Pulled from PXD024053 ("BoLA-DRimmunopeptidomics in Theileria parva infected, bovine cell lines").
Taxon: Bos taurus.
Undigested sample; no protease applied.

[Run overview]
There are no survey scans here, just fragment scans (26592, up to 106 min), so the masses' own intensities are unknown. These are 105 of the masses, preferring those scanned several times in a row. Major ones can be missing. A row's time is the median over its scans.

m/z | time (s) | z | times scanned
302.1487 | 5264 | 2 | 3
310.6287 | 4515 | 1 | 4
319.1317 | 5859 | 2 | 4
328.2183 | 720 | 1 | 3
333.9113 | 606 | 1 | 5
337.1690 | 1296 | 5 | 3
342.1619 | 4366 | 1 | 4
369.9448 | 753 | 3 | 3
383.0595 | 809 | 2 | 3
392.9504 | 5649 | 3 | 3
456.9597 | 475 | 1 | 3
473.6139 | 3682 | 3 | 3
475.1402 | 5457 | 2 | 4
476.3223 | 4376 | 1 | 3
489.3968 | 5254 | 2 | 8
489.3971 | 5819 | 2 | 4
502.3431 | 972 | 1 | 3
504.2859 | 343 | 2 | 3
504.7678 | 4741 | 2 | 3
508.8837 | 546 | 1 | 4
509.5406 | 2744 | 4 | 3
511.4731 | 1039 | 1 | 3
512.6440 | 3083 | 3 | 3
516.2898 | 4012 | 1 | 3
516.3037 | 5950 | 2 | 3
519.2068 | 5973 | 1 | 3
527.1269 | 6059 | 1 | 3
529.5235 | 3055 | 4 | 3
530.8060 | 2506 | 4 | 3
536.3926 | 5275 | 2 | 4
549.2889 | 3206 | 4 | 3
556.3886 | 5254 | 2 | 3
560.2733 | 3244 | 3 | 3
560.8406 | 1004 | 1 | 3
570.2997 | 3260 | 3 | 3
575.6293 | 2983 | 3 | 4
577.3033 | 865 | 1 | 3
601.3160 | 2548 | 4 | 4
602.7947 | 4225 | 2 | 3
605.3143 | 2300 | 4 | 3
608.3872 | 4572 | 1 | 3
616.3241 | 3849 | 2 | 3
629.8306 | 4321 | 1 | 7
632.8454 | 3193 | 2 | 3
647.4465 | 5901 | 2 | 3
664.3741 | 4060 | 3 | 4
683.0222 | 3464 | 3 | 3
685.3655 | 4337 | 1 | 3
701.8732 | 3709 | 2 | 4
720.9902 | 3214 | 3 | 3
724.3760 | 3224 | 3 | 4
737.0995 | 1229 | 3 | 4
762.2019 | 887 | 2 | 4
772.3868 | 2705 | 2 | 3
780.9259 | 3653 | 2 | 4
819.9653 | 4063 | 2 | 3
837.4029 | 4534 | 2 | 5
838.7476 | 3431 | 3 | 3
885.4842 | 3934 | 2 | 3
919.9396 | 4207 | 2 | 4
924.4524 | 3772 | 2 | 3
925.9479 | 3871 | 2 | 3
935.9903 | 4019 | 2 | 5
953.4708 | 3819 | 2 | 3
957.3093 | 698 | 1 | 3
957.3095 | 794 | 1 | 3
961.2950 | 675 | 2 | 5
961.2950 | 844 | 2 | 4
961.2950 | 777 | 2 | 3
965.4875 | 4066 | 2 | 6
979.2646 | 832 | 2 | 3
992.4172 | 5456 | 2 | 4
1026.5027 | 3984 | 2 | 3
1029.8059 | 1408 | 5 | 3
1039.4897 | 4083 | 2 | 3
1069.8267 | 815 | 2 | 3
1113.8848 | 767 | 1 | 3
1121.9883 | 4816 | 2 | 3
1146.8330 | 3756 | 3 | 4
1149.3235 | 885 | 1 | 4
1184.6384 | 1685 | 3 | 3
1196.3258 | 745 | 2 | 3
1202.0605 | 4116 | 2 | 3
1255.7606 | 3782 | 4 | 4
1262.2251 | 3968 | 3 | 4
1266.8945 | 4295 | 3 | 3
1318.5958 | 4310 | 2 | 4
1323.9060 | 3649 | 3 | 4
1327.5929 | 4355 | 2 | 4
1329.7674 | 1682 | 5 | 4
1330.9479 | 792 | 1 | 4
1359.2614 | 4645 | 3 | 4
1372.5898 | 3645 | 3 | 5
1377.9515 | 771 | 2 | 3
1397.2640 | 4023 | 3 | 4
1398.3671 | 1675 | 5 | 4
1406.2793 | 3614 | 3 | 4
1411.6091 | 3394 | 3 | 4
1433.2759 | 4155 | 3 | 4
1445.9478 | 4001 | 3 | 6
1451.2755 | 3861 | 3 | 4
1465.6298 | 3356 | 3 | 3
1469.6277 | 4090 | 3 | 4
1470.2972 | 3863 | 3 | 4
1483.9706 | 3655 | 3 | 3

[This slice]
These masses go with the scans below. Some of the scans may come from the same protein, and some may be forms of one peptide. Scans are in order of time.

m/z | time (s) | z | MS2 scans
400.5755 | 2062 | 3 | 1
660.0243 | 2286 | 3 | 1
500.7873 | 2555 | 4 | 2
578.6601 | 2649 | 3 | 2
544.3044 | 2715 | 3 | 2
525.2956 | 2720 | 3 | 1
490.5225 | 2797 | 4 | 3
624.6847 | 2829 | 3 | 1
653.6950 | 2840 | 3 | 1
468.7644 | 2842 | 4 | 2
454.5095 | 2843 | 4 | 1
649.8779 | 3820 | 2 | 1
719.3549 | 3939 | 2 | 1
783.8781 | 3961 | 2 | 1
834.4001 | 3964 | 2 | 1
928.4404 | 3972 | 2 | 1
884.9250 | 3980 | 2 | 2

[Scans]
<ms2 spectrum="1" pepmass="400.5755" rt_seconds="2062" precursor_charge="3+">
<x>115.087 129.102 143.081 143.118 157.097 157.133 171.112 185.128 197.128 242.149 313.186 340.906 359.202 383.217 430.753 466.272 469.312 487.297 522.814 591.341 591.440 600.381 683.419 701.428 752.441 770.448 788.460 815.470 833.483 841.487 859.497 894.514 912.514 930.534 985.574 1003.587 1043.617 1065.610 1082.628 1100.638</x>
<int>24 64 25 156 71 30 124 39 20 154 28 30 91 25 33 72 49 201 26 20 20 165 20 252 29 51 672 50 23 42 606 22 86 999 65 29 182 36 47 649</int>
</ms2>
Leading candidate: VGLAASTLKSRP
Estimated confidence: 0.99
Source protein: HIG1 domain family, member 2A (HIGD2A, Q05AT5)
Peak assignments:
| m/z | ion |
|---|---|
| 115.087 | AA-CO internal |
| 129.102 | a2 |
| 143.081 | AA internal |
| 143.118 | GL-CO internal |
| 157.097 | b2 |
| 157.133 | LA-CO internal |
| 171.112 | GL internal |
| 185.128 | LA internal |
| 242.149 | GLA internal |
| 313.186 | GLAA internal |
| 359.202 | y3 |
| 487.297 | y4 |
| 600.381 | y5 |
| 683.419 | y6-H2O |
| 701.428 | y6 |
| 770.448 | y7-H2O |
| 788.460 | y7 |
| 841.487 | y8-H2O |
| 859.497 | y8 |
| 930.534 | y9 |
| 1043.617 | y10 |
| 1082.628 | y11-H2O |
| 1100.638 | y11 |

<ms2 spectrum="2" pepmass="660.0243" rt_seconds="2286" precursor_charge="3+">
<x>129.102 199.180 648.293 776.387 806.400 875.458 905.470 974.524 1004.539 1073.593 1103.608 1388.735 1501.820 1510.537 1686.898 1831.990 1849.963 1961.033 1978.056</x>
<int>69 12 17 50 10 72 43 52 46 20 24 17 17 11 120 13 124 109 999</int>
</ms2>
Leading candidate: KYGQISEVVVVKDRETQ
Estimated confidence: 0.99
Source protein: Cold-inducible RNA-binding protein (CIRBP, A0AAA9RVN6)
Peak assignments:
| m/z | ion |
|---|---|
| 648.293 | y5 |
| 776.387 | y6 |
| 806.400 | b7 |
| 875.458 | y7 |
| 905.470 | b8 |
| 974.524 | y8 |
| 1004.539 | b9 |
| 1073.593 | y9 |
| 1103.608 | b10 |
| 1388.735 | y12 |
| 1501.820 | y13 |
| 1686.898 | y15 |
| 1831.990 | b16 |
| 1849.963 | y16 |
| 1978.056 | prec |

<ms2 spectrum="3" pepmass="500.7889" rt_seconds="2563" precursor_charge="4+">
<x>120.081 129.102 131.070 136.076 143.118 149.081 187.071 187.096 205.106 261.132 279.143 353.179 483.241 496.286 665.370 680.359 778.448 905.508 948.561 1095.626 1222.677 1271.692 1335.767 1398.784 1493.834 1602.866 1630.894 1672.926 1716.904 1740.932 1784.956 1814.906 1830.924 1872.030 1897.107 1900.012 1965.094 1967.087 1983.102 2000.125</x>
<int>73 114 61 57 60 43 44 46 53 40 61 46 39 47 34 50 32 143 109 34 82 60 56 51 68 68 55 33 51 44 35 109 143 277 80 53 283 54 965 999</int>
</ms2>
Leading candidate: KLQHGTILGFPKAKIYEG
Estimated confidence: 0.90
Source protein: Glutamate dehydrogenase 1, mitochondrial (GLUD1, P00366)
Peak assignments:
| m/z | ion |
|---|---|
| 120.081 | imm. F |
| 136.076 | imm. Y |
| 187.071 | y2-H2O |
| 496.286 | prec-H2O^4 |
| 665.370 | b6 |
| 680.359 | y6 |
| 778.448 | b7 |
| 905.508 | y8 |
| 948.561 | b9 |
| 1095.626 | b10 |
| 1222.677 | y11 |
| 1335.767 | y12 |
| 1493.834 | y14 |
| 1630.894 | y15 |
| 1740.932 | y16-H2O |
| 1872.030 | y17 |
| 2000.125 | prec |

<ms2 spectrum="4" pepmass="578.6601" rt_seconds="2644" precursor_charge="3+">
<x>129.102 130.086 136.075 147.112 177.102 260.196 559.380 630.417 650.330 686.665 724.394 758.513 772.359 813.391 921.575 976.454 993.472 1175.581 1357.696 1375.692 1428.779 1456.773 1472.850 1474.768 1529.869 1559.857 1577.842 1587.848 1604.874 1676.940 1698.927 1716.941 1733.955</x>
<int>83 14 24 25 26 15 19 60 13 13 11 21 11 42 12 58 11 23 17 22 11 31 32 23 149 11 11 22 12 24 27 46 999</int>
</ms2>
Leading candidate: GFGPKYYYKATVVLK
Estimated confidence: 0.99
Source protein: Membrane cofactor protein (CD46, Q6VE48)
Peak assignments:
| m/z | ion |
|---|---|
| 129.102 | y1-H2O |
| 130.086 | y1-NH3 |
| 136.075 | imm. Y |
| 147.112 | y1 |
| 177.102 | a2 |
| 260.196 | y2 |
| 559.380 | y5 |
| 630.417 | y6 |
| 650.330 | b6 |
| 758.513 | y7 |
| 813.391 | b7 |
| 921.575 | y8 |
| 976.454 | b8 |
| 1175.581 | b10 |
| 1357.696 | b12-H2O |
| 1375.692 | b12 |
| 1472.850 | y12 |
| 1474.768 | b13 |
| 1529.869 | y13 |
| 1559.857 | a14 |
| 1587.848 | b14 |
| 1676.940 | y14 |
| 1733.955 | prec |

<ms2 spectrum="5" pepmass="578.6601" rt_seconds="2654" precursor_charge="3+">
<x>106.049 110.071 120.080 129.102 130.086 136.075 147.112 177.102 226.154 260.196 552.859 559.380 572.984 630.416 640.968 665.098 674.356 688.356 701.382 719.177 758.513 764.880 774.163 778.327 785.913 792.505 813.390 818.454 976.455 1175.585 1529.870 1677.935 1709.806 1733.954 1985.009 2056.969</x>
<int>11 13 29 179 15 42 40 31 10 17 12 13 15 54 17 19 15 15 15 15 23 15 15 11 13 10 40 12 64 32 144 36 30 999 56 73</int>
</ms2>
Same precursor as scan 4 and at about the same time. Shared peaks include that scan's b8, b10, y1, y2, y5, y6, y7 and y13.
Leading candidate: GFGPKYYYKATVVLK
Estimated confidence: 0.99
Source protein: Membrane cofactor protein (CD46, Q6VE48)
Peak assignments:
| m/z | ion |
|---|---|
| 120.080 | imm. F |
| 129.102 | y1-H2O |
| 130.086 | y1-NH3 |
| 136.075 | imm. Y |
| 147.112 | y1 |
| 177.102 | a2 |
| 260.196 | y2 |
| 559.380 | y5 |
| 572.984 | prec-NH3^3 |
| 630.416 | y6 |
| 688.356 | b12^2 |
| 758.513 | y7 |
| 785.913 | b14-NH3^2 |
| 813.390 | b7 |
| 976.455 | b8 |
| 1175.585 | b10 |
| 1529.870 | y13 |
| 1733.954 | prec |

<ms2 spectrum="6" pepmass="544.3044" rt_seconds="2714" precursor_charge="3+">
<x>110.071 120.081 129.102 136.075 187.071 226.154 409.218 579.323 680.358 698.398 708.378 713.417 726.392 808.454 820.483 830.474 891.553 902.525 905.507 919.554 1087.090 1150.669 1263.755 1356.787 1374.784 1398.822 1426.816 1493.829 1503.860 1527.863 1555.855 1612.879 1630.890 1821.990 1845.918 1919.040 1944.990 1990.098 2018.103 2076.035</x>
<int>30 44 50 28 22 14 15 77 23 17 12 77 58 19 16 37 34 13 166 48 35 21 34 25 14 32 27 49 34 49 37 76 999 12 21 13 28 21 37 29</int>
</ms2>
Against scan 3, this peptide measures about 369.24 Da lighter. Recurring here: scan 3's y6, y8 and y14. Shifted by that mass: that scan's b7 to 409.218 (b4 here), b9 to 579.323 (b6 here), b10 to 726.392 (b7 here).
Leading candidate: HGTILGFPKAKIYEG
Estimated confidence: 0.99
Source protein: Glutamate dehydrogenase 1, mitochondrial (GLUD1, P00366)
Peak assignments:
| m/z | ion |
|---|---|
| 110.071 | imm. H |
| 120.081 | imm. F |
| 136.075 | imm. Y |
| 187.071 | y2-H2O |
| 409.218 | b4 |
| 579.323 | b6 |
| 680.358 | y6 |
| 698.398 | a7 |
| 708.378 | b7-H2O |
| 726.392 | b7 |
| 808.454 | y7 |
| 905.507 | y8 |
| 1150.669 | b11 |
| 1263.755 | b12 |
| 1398.822 | a13 |
| 1426.816 | b13 |
| 1493.829 | y14 |
| 1527.863 | a14 |
| 1555.855 | b14 |
| 1630.890 | prec |

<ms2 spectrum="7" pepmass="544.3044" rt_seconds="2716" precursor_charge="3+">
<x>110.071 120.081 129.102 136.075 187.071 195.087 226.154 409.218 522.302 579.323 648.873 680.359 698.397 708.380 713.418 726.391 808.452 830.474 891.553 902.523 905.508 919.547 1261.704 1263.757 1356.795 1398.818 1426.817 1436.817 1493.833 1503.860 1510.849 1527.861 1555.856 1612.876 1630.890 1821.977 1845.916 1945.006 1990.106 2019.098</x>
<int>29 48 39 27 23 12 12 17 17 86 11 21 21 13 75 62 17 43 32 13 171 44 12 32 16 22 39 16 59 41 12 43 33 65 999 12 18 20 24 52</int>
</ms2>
Same precursor as scan 6 and at about the same time. The peaks in common include scan 6's b7, b12, b13, b14, y6, y7, y8 and y14.
Leading candidate: HGTILGFPKAKIYEG
Estimated confidence: 0.99
Source protein: Glutamate dehydrogenase 1, mitochondrial (GLUD1, P00366)
Peak assignments:
| m/z | ion |
|---|---|
| 110.071 | imm. H |
| 120.081 | imm. F |
| 136.075 | imm. Y |
| 187.071 | y2-H2O |
| 195.087 | b2 |
| 409.218 | b4 |
| 522.302 | b5 |
| 579.323 | b6 |
| 680.359 | y6 |
| 698.397 | a7 |
| 708.380 | b7-H2O |
| 726.391 | b7 |
| 808.452 | y7 |
| 905.508 | y8 |
| 1263.757 | b12 |
| 1398.818 | a13 |
| 1426.817 | b13 |
| 1436.817 | y13 |
| 1493.833 | y14 |
| 1527.861 | a14 |
| 1555.856 | b14 |
| 1630.890 | prec |

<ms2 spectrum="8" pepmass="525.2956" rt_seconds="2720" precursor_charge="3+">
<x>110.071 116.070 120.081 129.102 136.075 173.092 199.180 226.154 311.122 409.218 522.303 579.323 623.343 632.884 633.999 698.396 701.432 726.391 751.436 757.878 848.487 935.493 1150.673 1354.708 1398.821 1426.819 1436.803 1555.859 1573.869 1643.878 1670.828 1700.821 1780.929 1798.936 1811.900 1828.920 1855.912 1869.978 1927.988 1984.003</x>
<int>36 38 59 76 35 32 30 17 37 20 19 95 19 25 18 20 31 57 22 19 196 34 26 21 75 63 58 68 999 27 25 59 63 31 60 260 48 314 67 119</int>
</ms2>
Relative to scan 6, the neutral mass is about 57.03 Da lighter. Recurring here: that scan's b4, b6, b7, b11 and b13. Shifted by that mass: that scan's y6 to 623.343 (y5 here), y7 to 751.436 (y6 here), y8 to 848.487 (y7 here), y14 to 1436.803 (y13 here).
Leading candidate: HGTILGFPKAKIYE
Estimated confidence: 0.99
Source protein: Glutamate dehydrogenase 1, mitochondrial (GLUD1, P00366)
Peak assignments:
| m/z | ion |
|---|---|
| 110.071 | imm. H |
| 120.081 | imm. F |
| 136.075 | imm. Y |
| 311.122 | y2 |
| 409.218 | b4 |
| 522.303 | b5 |
| 579.323 | b6 |
| 623.343 | y5 |
| 698.396 | a7 |
| 701.432 | PKAKIY internal |
| 726.391 | b7 |
| 751.436 | y6 |
| 848.487 | y7 |
| 1150.673 | b11 |
| 1398.821 | a13 |
| 1426.819 | b13 |
| 1436.803 | y13 |
| 1573.869 | prec |

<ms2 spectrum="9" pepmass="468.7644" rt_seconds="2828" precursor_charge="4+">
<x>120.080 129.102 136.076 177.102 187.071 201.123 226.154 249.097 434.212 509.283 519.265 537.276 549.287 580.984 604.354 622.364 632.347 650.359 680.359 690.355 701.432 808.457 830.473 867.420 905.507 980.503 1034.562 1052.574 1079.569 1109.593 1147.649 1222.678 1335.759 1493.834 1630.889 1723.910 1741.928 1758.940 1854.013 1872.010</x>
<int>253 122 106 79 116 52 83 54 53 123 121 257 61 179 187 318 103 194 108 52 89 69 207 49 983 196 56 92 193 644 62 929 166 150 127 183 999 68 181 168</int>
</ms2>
Against scan 3, this peptide measures about 128.10 Da lighter. Shared peaks include scan 3's y6, y8, y11, y12, y14 and y15. Moved by the same mass: scan 3's b6 to 537.276 (b5 here), b7 to 650.359 (b6 here).
Leading candidate: LQHGTILGFPKAKIYEG
Estimated confidence: 0.99
Source protein: Glutamate dehydrogenase 1, mitochondrial (GLUD1, P00366)
Peak assignments:
| m/z | ion |
|---|---|
| 120.080 | imm. F |
| 136.076 | imm. Y |
| 187.071 | y2-H2O |
| 226.154 | PK internal |
| 509.283 | a5 |
| 519.265 | b5-H2O |
| 537.276 | b5 |
| 622.364 | a6 |
| 632.347 | b6-H2O |
| 650.359 | b6 |
| 680.359 | y6 |
| 701.432 | PKAKIY internal |
| 808.457 | y7 |
| 905.507 | y8 |
| 1034.562 | y9-H2O |
| 1052.574 | y9 |
| 1109.593 | y10 |
| 1222.678 | y11 |
| 1335.759 | y12 |
| 1493.834 | y14 |
| 1630.889 | y15 |
| 1741.928 | y16-NH3 |
| 1758.940 | y16 |

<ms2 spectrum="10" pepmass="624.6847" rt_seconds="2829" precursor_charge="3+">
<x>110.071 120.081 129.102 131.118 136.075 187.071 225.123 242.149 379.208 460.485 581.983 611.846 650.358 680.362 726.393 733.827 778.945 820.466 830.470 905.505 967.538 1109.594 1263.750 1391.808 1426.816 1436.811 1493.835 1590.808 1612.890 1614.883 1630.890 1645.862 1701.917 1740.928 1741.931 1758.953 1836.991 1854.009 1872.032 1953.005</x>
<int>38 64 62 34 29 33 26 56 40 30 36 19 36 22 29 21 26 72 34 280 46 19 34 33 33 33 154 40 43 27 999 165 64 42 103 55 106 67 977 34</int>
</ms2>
Same neutral mass as scan 9, at another charge and at about the same time. Recurring here: that scan's b6, y6, y8, y10, y14, y15 and y16.
Leading candidate: LQHGTILGFPKAKIYEG
Estimated confidence: 0.99
Source protein: Glutamate dehydrogenase 1, mitochondrial (GLUD1, P00366)
Peak assignments:
| m/z | ion |
|---|---|
| 110.071 | imm. H |
| 120.081 | imm. F |
| 136.075 | imm. Y |
| 187.071 | y2-H2O |
| 225.123 | b2-NH3 |
| 242.149 | b2 |
| 379.208 | b3 |
| 611.846 | y11^2 |
| 650.358 | b6 |
| 680.362 | y6 |
| 820.466 | b8 |
| 905.505 | y8 |
| 967.538 | b9 |
| 1109.594 | y10 |
| 1391.808 | b13 |
| 1436.811 | y13 |
| 1493.835 | y14 |
| 1612.890 | y15-H2O |
| 1630.890 | y15 |
| 1740.928 | y16-H2O |
| 1741.931 | y16-NH3 |
| 1758.953 | y16 |
| 1872.032 | prec |

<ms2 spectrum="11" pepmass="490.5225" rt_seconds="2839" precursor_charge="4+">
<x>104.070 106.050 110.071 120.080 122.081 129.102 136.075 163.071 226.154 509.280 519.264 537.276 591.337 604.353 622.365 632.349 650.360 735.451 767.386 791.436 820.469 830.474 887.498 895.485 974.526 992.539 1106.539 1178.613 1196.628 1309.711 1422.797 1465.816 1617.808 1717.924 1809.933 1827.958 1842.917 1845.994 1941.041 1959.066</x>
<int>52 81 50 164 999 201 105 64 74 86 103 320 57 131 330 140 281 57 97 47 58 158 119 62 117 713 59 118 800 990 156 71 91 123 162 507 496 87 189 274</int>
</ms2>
Relative to scan 10, the neutral mass is about 87.03 Da heavier. Shared peaks include that scan's b6 and b8. Shifted by that mass: that scan's y6 to 767.386 (y7 here), y8 to 992.539 (y9 here), y10 to 1196.628 (y11 here), y15 to 1717.924 (y16 here), y16 to 1845.994 (y17 here).
Leading candidate: LQHGTILGFPKAKIYEGS
Estimated confidence: 0.99
Source protein: Glutamate dehydrogenase 1, mitochondrial (GLUD1, P00366)
Peak assignments:
| m/z | ion |
|---|---|
| 106.050 | y1 |
| 110.071 | imm. H |
| 120.080 | imm. F |
| 136.075 | imm. Y |
| 163.071 | y2 |
| 226.154 | PK internal |
| 509.280 | a5 |
| 519.264 | b5-H2O |
| 537.276 | b5 |
| 622.365 | a6 |
| 632.349 | b6-H2O |
| 650.360 | b6 |
| 767.386 | y7 |
| 820.469 | b8 |
| 895.485 | y8 |
| 974.526 | y9-H2O |
| 992.539 | y9 |
| 1178.613 | y11-H2O |
| 1196.628 | y11 |
| 1309.711 | y12 |
| 1422.797 | y13 |
| 1717.924 | y16 |
| 1827.958 | y17-H2O |
| 1845.994 | y17 |
| 1959.066 | prec |

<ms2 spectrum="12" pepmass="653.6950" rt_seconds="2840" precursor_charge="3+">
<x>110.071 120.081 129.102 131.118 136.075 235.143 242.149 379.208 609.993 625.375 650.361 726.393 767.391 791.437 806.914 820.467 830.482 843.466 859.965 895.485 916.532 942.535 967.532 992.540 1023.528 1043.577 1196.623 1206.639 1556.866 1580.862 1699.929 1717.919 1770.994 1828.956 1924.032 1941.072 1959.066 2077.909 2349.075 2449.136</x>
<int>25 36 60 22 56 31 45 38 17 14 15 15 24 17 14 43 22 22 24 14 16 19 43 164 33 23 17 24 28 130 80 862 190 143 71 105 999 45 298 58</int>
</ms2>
Same neutral mass as scan 11, in a different charge state and at about the same time. Shared peaks include that scan's b6, b8, y7, y8, y9, y11 and y16.
Leading candidate: LQHGTILGFPKAKIYEGS
Estimated confidence: 0.90
Source protein: Glutamate dehydrogenase 1, mitochondrial (GLUD1, P00366)
Peak assignments:
| m/z | ion |
|---|---|
| 110.071 | imm. H |
| 120.081 | imm. F |
| 136.075 | imm. Y |
| 242.149 | b2 |
| 379.208 | b3 |
| 650.361 | b6 |
| 767.391 | y7 |
| 820.467 | b8 |
| 895.485 | y8 |
| 967.532 | b9 |
| 992.540 | y9 |
| 1196.623 | y11 |
| 1580.862 | y15 |
| 1717.919 | y16 |
| 1828.956 | y17-NH3 |
| 1959.066 | prec |

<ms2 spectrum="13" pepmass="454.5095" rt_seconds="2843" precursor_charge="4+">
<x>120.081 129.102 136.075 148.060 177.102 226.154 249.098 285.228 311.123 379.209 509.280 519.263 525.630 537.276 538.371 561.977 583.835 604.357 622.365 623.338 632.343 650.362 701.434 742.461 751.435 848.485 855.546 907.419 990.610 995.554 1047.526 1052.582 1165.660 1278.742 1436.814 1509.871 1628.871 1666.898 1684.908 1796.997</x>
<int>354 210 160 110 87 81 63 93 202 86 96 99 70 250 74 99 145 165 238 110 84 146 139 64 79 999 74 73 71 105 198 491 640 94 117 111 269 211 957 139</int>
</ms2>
Compared with scan 9, the neutral mass is about 57.02 Da lighter. Recurring here: that scan's b5 and b6. Shifted by that mass: scan 9's y6 to 623.338 (y5 here), y7 to 751.435 (y6 here), y8 to 848.485 (y7 here), y9 to 995.554 (y8 here), y10 to 1052.582 (y9 here).
Leading candidate: LQHGTILGFPKAKIYE
Estimated confidence: 0.99
Source protein: Glutamate dehydrogenase 1, mitochondrial (GLUD1, P00366)
Peak assignments:
| m/z | ion |
|---|---|
| 120.081 | imm. F |
| 136.075 | imm. Y |
| 148.060 | y1 |
| 226.154 | PK internal |
| 311.123 | y2 |
| 379.209 | b3 |
| 509.280 | a5 |
| 519.263 | b5-H2O |
| 537.276 | b5 |
| 538.371 | PKAKI internal |
| 622.365 | a6 |
| 623.338 | y5 |
| 650.362 | b6 |
| 701.434 | PKAKIY internal |
| 751.435 | y6 |
| 848.485 | y7 |
| 995.554 | y8 |
| 1052.582 | y9 |
| 1165.660 | y10 |
| 1278.742 | y11 |
| 1436.814 | y13 |
| 1684.908 | y15-NH3 |

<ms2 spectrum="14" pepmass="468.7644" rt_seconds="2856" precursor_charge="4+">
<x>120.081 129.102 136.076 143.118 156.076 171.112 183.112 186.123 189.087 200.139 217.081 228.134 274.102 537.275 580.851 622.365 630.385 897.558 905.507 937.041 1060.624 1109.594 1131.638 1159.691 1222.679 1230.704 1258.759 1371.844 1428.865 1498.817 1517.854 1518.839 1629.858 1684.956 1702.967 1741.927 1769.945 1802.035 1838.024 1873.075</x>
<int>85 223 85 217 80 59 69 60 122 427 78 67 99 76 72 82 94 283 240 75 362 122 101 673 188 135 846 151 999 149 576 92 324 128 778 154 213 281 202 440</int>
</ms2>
The same precursor as scan 9 and at about the same time. The peaks in common include scan 9's b5, y8, y10 and y11.
Leading candidate: LQHGTILGFPKAKIYEG
Estimated confidence: 0.90
Source protein: Glutamate dehydrogenase 1, mitochondrial (GLUD1, P00366)
Peak assignments:
| m/z | ion |
|---|---|
| 120.081 | imm. F |
| 136.076 | imm. Y |
| 537.275 | b5 |
| 905.507 | y8 |
| 1109.594 | y10 |
| 1222.679 | y11 |
| 1741.927 | y16-NH3 |

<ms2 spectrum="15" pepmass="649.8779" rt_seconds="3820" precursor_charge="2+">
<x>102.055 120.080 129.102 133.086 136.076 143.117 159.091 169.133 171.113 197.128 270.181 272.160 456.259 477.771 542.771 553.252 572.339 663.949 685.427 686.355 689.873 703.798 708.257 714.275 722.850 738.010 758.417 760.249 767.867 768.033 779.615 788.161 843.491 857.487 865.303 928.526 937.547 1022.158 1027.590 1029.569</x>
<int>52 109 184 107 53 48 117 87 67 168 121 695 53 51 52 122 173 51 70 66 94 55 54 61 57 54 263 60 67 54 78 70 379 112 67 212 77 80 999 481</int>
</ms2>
Leading candidate: GLVWGSSKLVPVG
Estimated confidence: 0.90
Source protein: Elongation factor 1-delta (EEF1D, A5D989) (or a close relative)
Peak assignments:
| m/z | ion |
|---|---|
| 143.117 | a2 |
| 159.091 | imm. W |
| 169.133 | VP-CO internal |
| 171.113 | b2 |
| 197.128 | VP internal |
| 270.181 | b3 |
| 272.160 | y3 |
| 456.259 | b4 |
| 843.491 | y9 |
| 928.526 | b9 |
| 1027.590 | b10 |
| 1029.569 | y10 |

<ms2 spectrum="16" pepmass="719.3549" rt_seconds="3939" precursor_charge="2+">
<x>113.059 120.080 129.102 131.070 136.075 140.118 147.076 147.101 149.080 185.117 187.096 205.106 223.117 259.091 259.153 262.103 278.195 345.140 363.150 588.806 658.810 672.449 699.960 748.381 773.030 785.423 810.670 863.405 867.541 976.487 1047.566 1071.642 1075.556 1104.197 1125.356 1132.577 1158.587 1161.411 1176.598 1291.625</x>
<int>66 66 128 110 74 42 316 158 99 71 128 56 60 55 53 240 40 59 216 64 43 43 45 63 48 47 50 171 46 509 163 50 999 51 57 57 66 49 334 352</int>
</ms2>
Leading candidate: APFRFEDLVTDQ
Estimated confidence: 0.99
Source protein: CRTAM protein (CRTAM, A7YWT5)
Peak assignments:
| m/z | ion |
|---|---|
| 120.080 | imm. F |
| 147.076 | y1 |
| 262.103 | y2 |
| 345.140 | y3-H2O |
| 363.150 | y3 |
| 588.806 | b10^2 |
| 748.381 | b6 |
| 863.405 | b7 |
| 976.487 | b8 |
| 1047.566 | a9 |
| 1075.556 | b9 |
| 1158.587 | b10-H2O |
| 1176.598 | b10 |
| 1291.625 | b11 |

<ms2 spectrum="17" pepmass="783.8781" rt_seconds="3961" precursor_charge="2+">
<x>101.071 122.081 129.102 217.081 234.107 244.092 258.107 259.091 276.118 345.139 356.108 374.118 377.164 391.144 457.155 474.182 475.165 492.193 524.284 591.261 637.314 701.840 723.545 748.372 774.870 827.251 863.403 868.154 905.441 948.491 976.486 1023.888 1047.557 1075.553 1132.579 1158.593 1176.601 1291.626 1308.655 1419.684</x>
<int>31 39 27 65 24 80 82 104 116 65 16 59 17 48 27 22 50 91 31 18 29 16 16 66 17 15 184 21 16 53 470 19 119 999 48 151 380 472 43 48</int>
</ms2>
Relative to scan 16, the neutral mass is about 129.05 Da heavier. Recurring here: that scan's b6, b7, b8, b9, b10 and b11. Moved by the same mass: that scan's y1 to 276.118 (y2 here), y2 to 391.144 (y3 here), y3 to 492.193 (y4 here).
Leading candidate: APFRFEDLVTDQE
Estimated confidence: 0.99
Source protein: CRTAM protein (CRTAM, A7YWT5)
Peak assignments:
| m/z | ion |
|---|---|
| 101.071 | imm. Q |
| 217.081 | TD internal |
| 244.092 | DQ internal |
| 258.107 | y2-H2O |
| 259.091 | y2-NH3 |
| 276.118 | y2 |
| 345.139 | TDQ internal |
| 374.118 | y3-NH3 |
| 391.144 | y3 |
| 474.182 | y4-H2O |
| 475.165 | y4-NH3 |
| 492.193 | y4 |
| 591.261 | y5 |
| 637.314 | b11-H2O^2 |
| 748.372 | b6 |
| 774.870 | prec-H2O^2 |
| 863.403 | b7 |
| 948.491 | a8 |
| 976.486 | b8 |
| 1047.557 | a9 |
| 1075.553 | b9 |
| 1158.593 | b10-H2O |
| 1176.601 | b10 |
| 1291.626 | b11 |
| 1419.684 | b12 |

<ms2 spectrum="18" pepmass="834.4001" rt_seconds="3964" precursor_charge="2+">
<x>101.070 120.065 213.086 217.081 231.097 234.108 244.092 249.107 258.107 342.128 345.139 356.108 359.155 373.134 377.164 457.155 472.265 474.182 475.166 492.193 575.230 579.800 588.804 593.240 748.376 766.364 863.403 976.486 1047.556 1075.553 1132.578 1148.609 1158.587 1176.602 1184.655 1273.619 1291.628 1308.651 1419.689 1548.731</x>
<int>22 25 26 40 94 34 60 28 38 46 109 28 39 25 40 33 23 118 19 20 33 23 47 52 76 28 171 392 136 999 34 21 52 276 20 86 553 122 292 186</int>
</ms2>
Against scan 17, the neutral mass is about 101.04 Da heavier. The peaks in common include scan 17's b6, b7, b8, b9, b10, b11 and b12. Moved by the same mass: that scan's y2 to 377.164 (y3 here), y3 to 492.193 (y4 here), y4 to 593.240 (y5 here).
Leading candidate: APFRFEDLVTDQET
Estimated confidence: 0.99
Source protein: CRTAM protein (CRTAM, A7YWT5)
Peak assignments:
| m/z | ion |
|---|---|
| 101.070 | imm. Q |
| 120.065 | y1 |
| 217.081 | TD internal |
| 231.097 | y2-H2O |
| 244.092 | DQ internal |
| 249.107 | y2 |
| 258.107 | QE internal |
| 345.139 | TDQ internal |
| 359.155 | y3-H2O |
| 373.134 | DQE internal |
| 377.164 | y3 |
| 472.265 | b4 |
| 474.182 | y4-H2O |
| 475.166 | y4-NH3 |
| 492.193 | y4 |
| 575.230 | y5-H2O |
| 579.800 | b10-H2O^2 |
| 588.804 | b10^2 |
| 593.240 | y5 |
| 748.376 | b6 |
| 863.403 | b7 |
| 976.486 | b8 |
| 1047.556 | a9 |
| 1075.553 | b9 |
| 1148.609 | a10 |
| 1158.587 | b10-H2O |
| 1176.602 | b10 |
| 1273.619 | b11-H2O |
| 1291.628 | b11 |
| 1419.689 | b12 |
| 1548.731 | b13 |

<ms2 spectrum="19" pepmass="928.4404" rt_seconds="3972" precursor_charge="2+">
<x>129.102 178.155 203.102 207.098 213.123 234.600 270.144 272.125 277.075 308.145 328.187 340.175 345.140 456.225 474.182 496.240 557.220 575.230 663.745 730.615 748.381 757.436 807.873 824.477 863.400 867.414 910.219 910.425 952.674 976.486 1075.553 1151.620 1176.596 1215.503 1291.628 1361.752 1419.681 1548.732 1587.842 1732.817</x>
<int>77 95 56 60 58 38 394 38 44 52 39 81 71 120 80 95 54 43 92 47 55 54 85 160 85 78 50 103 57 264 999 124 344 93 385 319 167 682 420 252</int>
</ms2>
Relative to scan 18, the neutral mass is about 188.08 Da heavier. The peaks in common include that scan's b6, b7, b8, b9, b10, b11, b12 and b13. Moved by the same mass: that scan's y1 to 308.145 (y3 here).
Leading candidate: APFRFEDLVTDQETTS
Estimated confidence: 0.99
Source protein: CRTAM protein (CRTAM, A7YWT5)
Peak assignments:
| m/z | ion |
|---|---|
| 203.102 | TT internal |
| 207.098 | y2 |
| 308.145 | y3 |
| 328.187 | DLV internal |
| 345.140 | TDQ internal |
| 474.182 | TDQE internal |
| 748.381 | b6 |
| 863.400 | b7 |
| 867.414 | b15-NH3^2 |
| 976.486 | b8 |
| 1075.553 | b9 |
| 1176.596 | b10 |
| 1291.628 | b11 |
| 1419.681 | b12 |
| 1548.732 | b13 |
| 1732.817 | b15-H2O |

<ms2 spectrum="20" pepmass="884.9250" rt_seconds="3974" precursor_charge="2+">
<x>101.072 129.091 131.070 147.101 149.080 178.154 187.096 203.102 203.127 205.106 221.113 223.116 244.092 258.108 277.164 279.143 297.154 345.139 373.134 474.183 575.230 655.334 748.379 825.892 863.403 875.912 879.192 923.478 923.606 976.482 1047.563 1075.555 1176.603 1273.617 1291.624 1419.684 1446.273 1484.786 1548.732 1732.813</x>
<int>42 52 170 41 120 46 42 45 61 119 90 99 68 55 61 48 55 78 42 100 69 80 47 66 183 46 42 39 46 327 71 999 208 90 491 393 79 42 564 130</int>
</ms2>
Relative to scan 19, the neutral mass is about 87.03 Da lighter. Recurring here: that scan's b6, b7, b8, b9, b10, b11, b12 and b13. Moved by the same mass: scan 19's y3 to 221.113 (y2 here).
Leading candidate: APFRFEDLVTDQETT
Estimated confidence: 0.99
Source protein: CRTAM protein (CRTAM, A7YWT5)
Peak assignments:
| m/z | ion |
|---|---|
| 101.072 | imm. Q |
| 203.102 | y2-H2O |
| 221.113 | y2 |
| 244.092 | DQ internal |
| 258.108 | QE internal |
| 345.139 | TDQ internal |
| 373.134 | DQE internal |
| 474.183 | TDQE internal |
| 575.230 | y5-H2O |
| 748.379 | b6 |
| 863.403 | b7 |
| 875.912 | prec-H2O^2 |
| 976.482 | b8 |
| 1047.563 | a9 |
| 1075.555 | b9 |
| 1176.603 | b10 |
| 1273.617 | b11-H2O |
| 1291.624 | b11 |
| 1419.684 | b12 |
| 1548.732 | b13 |

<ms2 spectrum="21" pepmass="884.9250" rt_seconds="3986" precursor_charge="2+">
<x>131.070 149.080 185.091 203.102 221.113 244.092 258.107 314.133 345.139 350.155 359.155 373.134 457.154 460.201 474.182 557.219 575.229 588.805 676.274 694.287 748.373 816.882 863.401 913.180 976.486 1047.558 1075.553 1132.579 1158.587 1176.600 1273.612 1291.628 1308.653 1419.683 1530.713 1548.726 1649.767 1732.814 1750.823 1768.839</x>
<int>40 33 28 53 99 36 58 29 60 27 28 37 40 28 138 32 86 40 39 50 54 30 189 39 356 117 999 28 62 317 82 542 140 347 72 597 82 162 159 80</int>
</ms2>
The same precursor as scan 20 and at about the same time. The peaks in common include that scan's b7, b8, b9, b10, b11, b12, b13 and y2.
Leading candidate: APFRFEDLVTDQETT
Estimated confidence: 0.99
Source protein: CRTAM protein (CRTAM, A7YWT5)
Peak assignments:
| m/z | ion |
|---|---|
| 203.102 | y2-H2O |
| 221.113 | y2 |
| 244.092 | DQ internal |
| 258.107 | QE internal |
| 345.139 | TDQ internal |
| 350.155 | y3 |
| 359.155 | QET internal |
| 373.134 | DQE internal |
| 460.201 | y4-H2O |
| 474.182 | TDQE internal |
| 575.229 | y5-H2O |
| 588.805 | b10^2 |
| 676.274 | y6-H2O |
| 694.287 | y6 |
| 748.373 | b6 |
| 816.882 | b14-NH3^2 |
| 863.401 | b7 |
| 976.486 | b8 |
| 1047.558 | a9 |
| 1075.553 | b9 |
| 1158.587 | b10-H2O |
| 1176.600 | b10 |
| 1273.612 | b11-H2O |
| 1291.628 | b11 |
| 1419.683 | b12 |
| 1530.713 | b13-H2O |
| 1548.726 | b13 |
| 1649.767 | b14 |
| 1768.839 | prec |

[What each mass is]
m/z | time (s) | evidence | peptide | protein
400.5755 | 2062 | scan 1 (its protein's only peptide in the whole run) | VGLAASTLKSRP | HIGD2A (rests on one peptide)
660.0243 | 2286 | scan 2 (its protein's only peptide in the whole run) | KYGQISEVVVVKDRETQ | CIRBP (rests on one peptide)
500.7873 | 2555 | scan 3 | KLQHGTILGFPKAKIYEG | GLUD1
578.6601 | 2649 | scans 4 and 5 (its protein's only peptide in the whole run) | GFGPKYYYKATVVLK | CD46 (rests on one peptide)
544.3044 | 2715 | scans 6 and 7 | HGTILGFPKAKIYEG | GLUD1
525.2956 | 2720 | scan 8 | HGTILGFPKAKIYE | GLUD1
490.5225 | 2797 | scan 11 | LQHGTILGFPKAKIYEGS | GLUD1
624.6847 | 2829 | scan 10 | LQHGTILGFPKAKIYEG | GLUD1
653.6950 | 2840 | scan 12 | LQHGTILGFPKAKIYEGS | GLUD1
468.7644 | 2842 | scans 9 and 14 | LQHGTILGFPKAKIYEG | GLUD1
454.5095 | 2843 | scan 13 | LQHGTILGFPKAKIYE | GLUD1
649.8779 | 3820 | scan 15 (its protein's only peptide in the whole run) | GLVWGSSKLVPVG | EEF1D (or a close relative) (rests on one peptide)
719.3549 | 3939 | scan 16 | APFRFEDLVTDQ | CRTAM
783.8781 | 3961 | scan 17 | APFRFEDLVTDQE | CRTAM
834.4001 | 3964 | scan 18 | APFRFEDLVTDQET | CRTAM
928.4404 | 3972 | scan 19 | APFRFEDLVTDQETTS | CRTAM
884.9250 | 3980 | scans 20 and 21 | APFRFEDLVTDQETT | CRTAM

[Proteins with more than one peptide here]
- Scans 3, 6, 7, 8, 9, 10, 11, 12, 13 and 14: 6 peptides of Glutamate dehydrogenase 1, mitochondrial (GLUD1, P00366). These scans cover residues 352-370 of its 558 residues.
- Scans 16, 17, 18, 19, 20 and 21: 5 peptides of CRTAM protein (CRTAM, A7YWT5). These scans cover residues 209-224 of its 390 residues.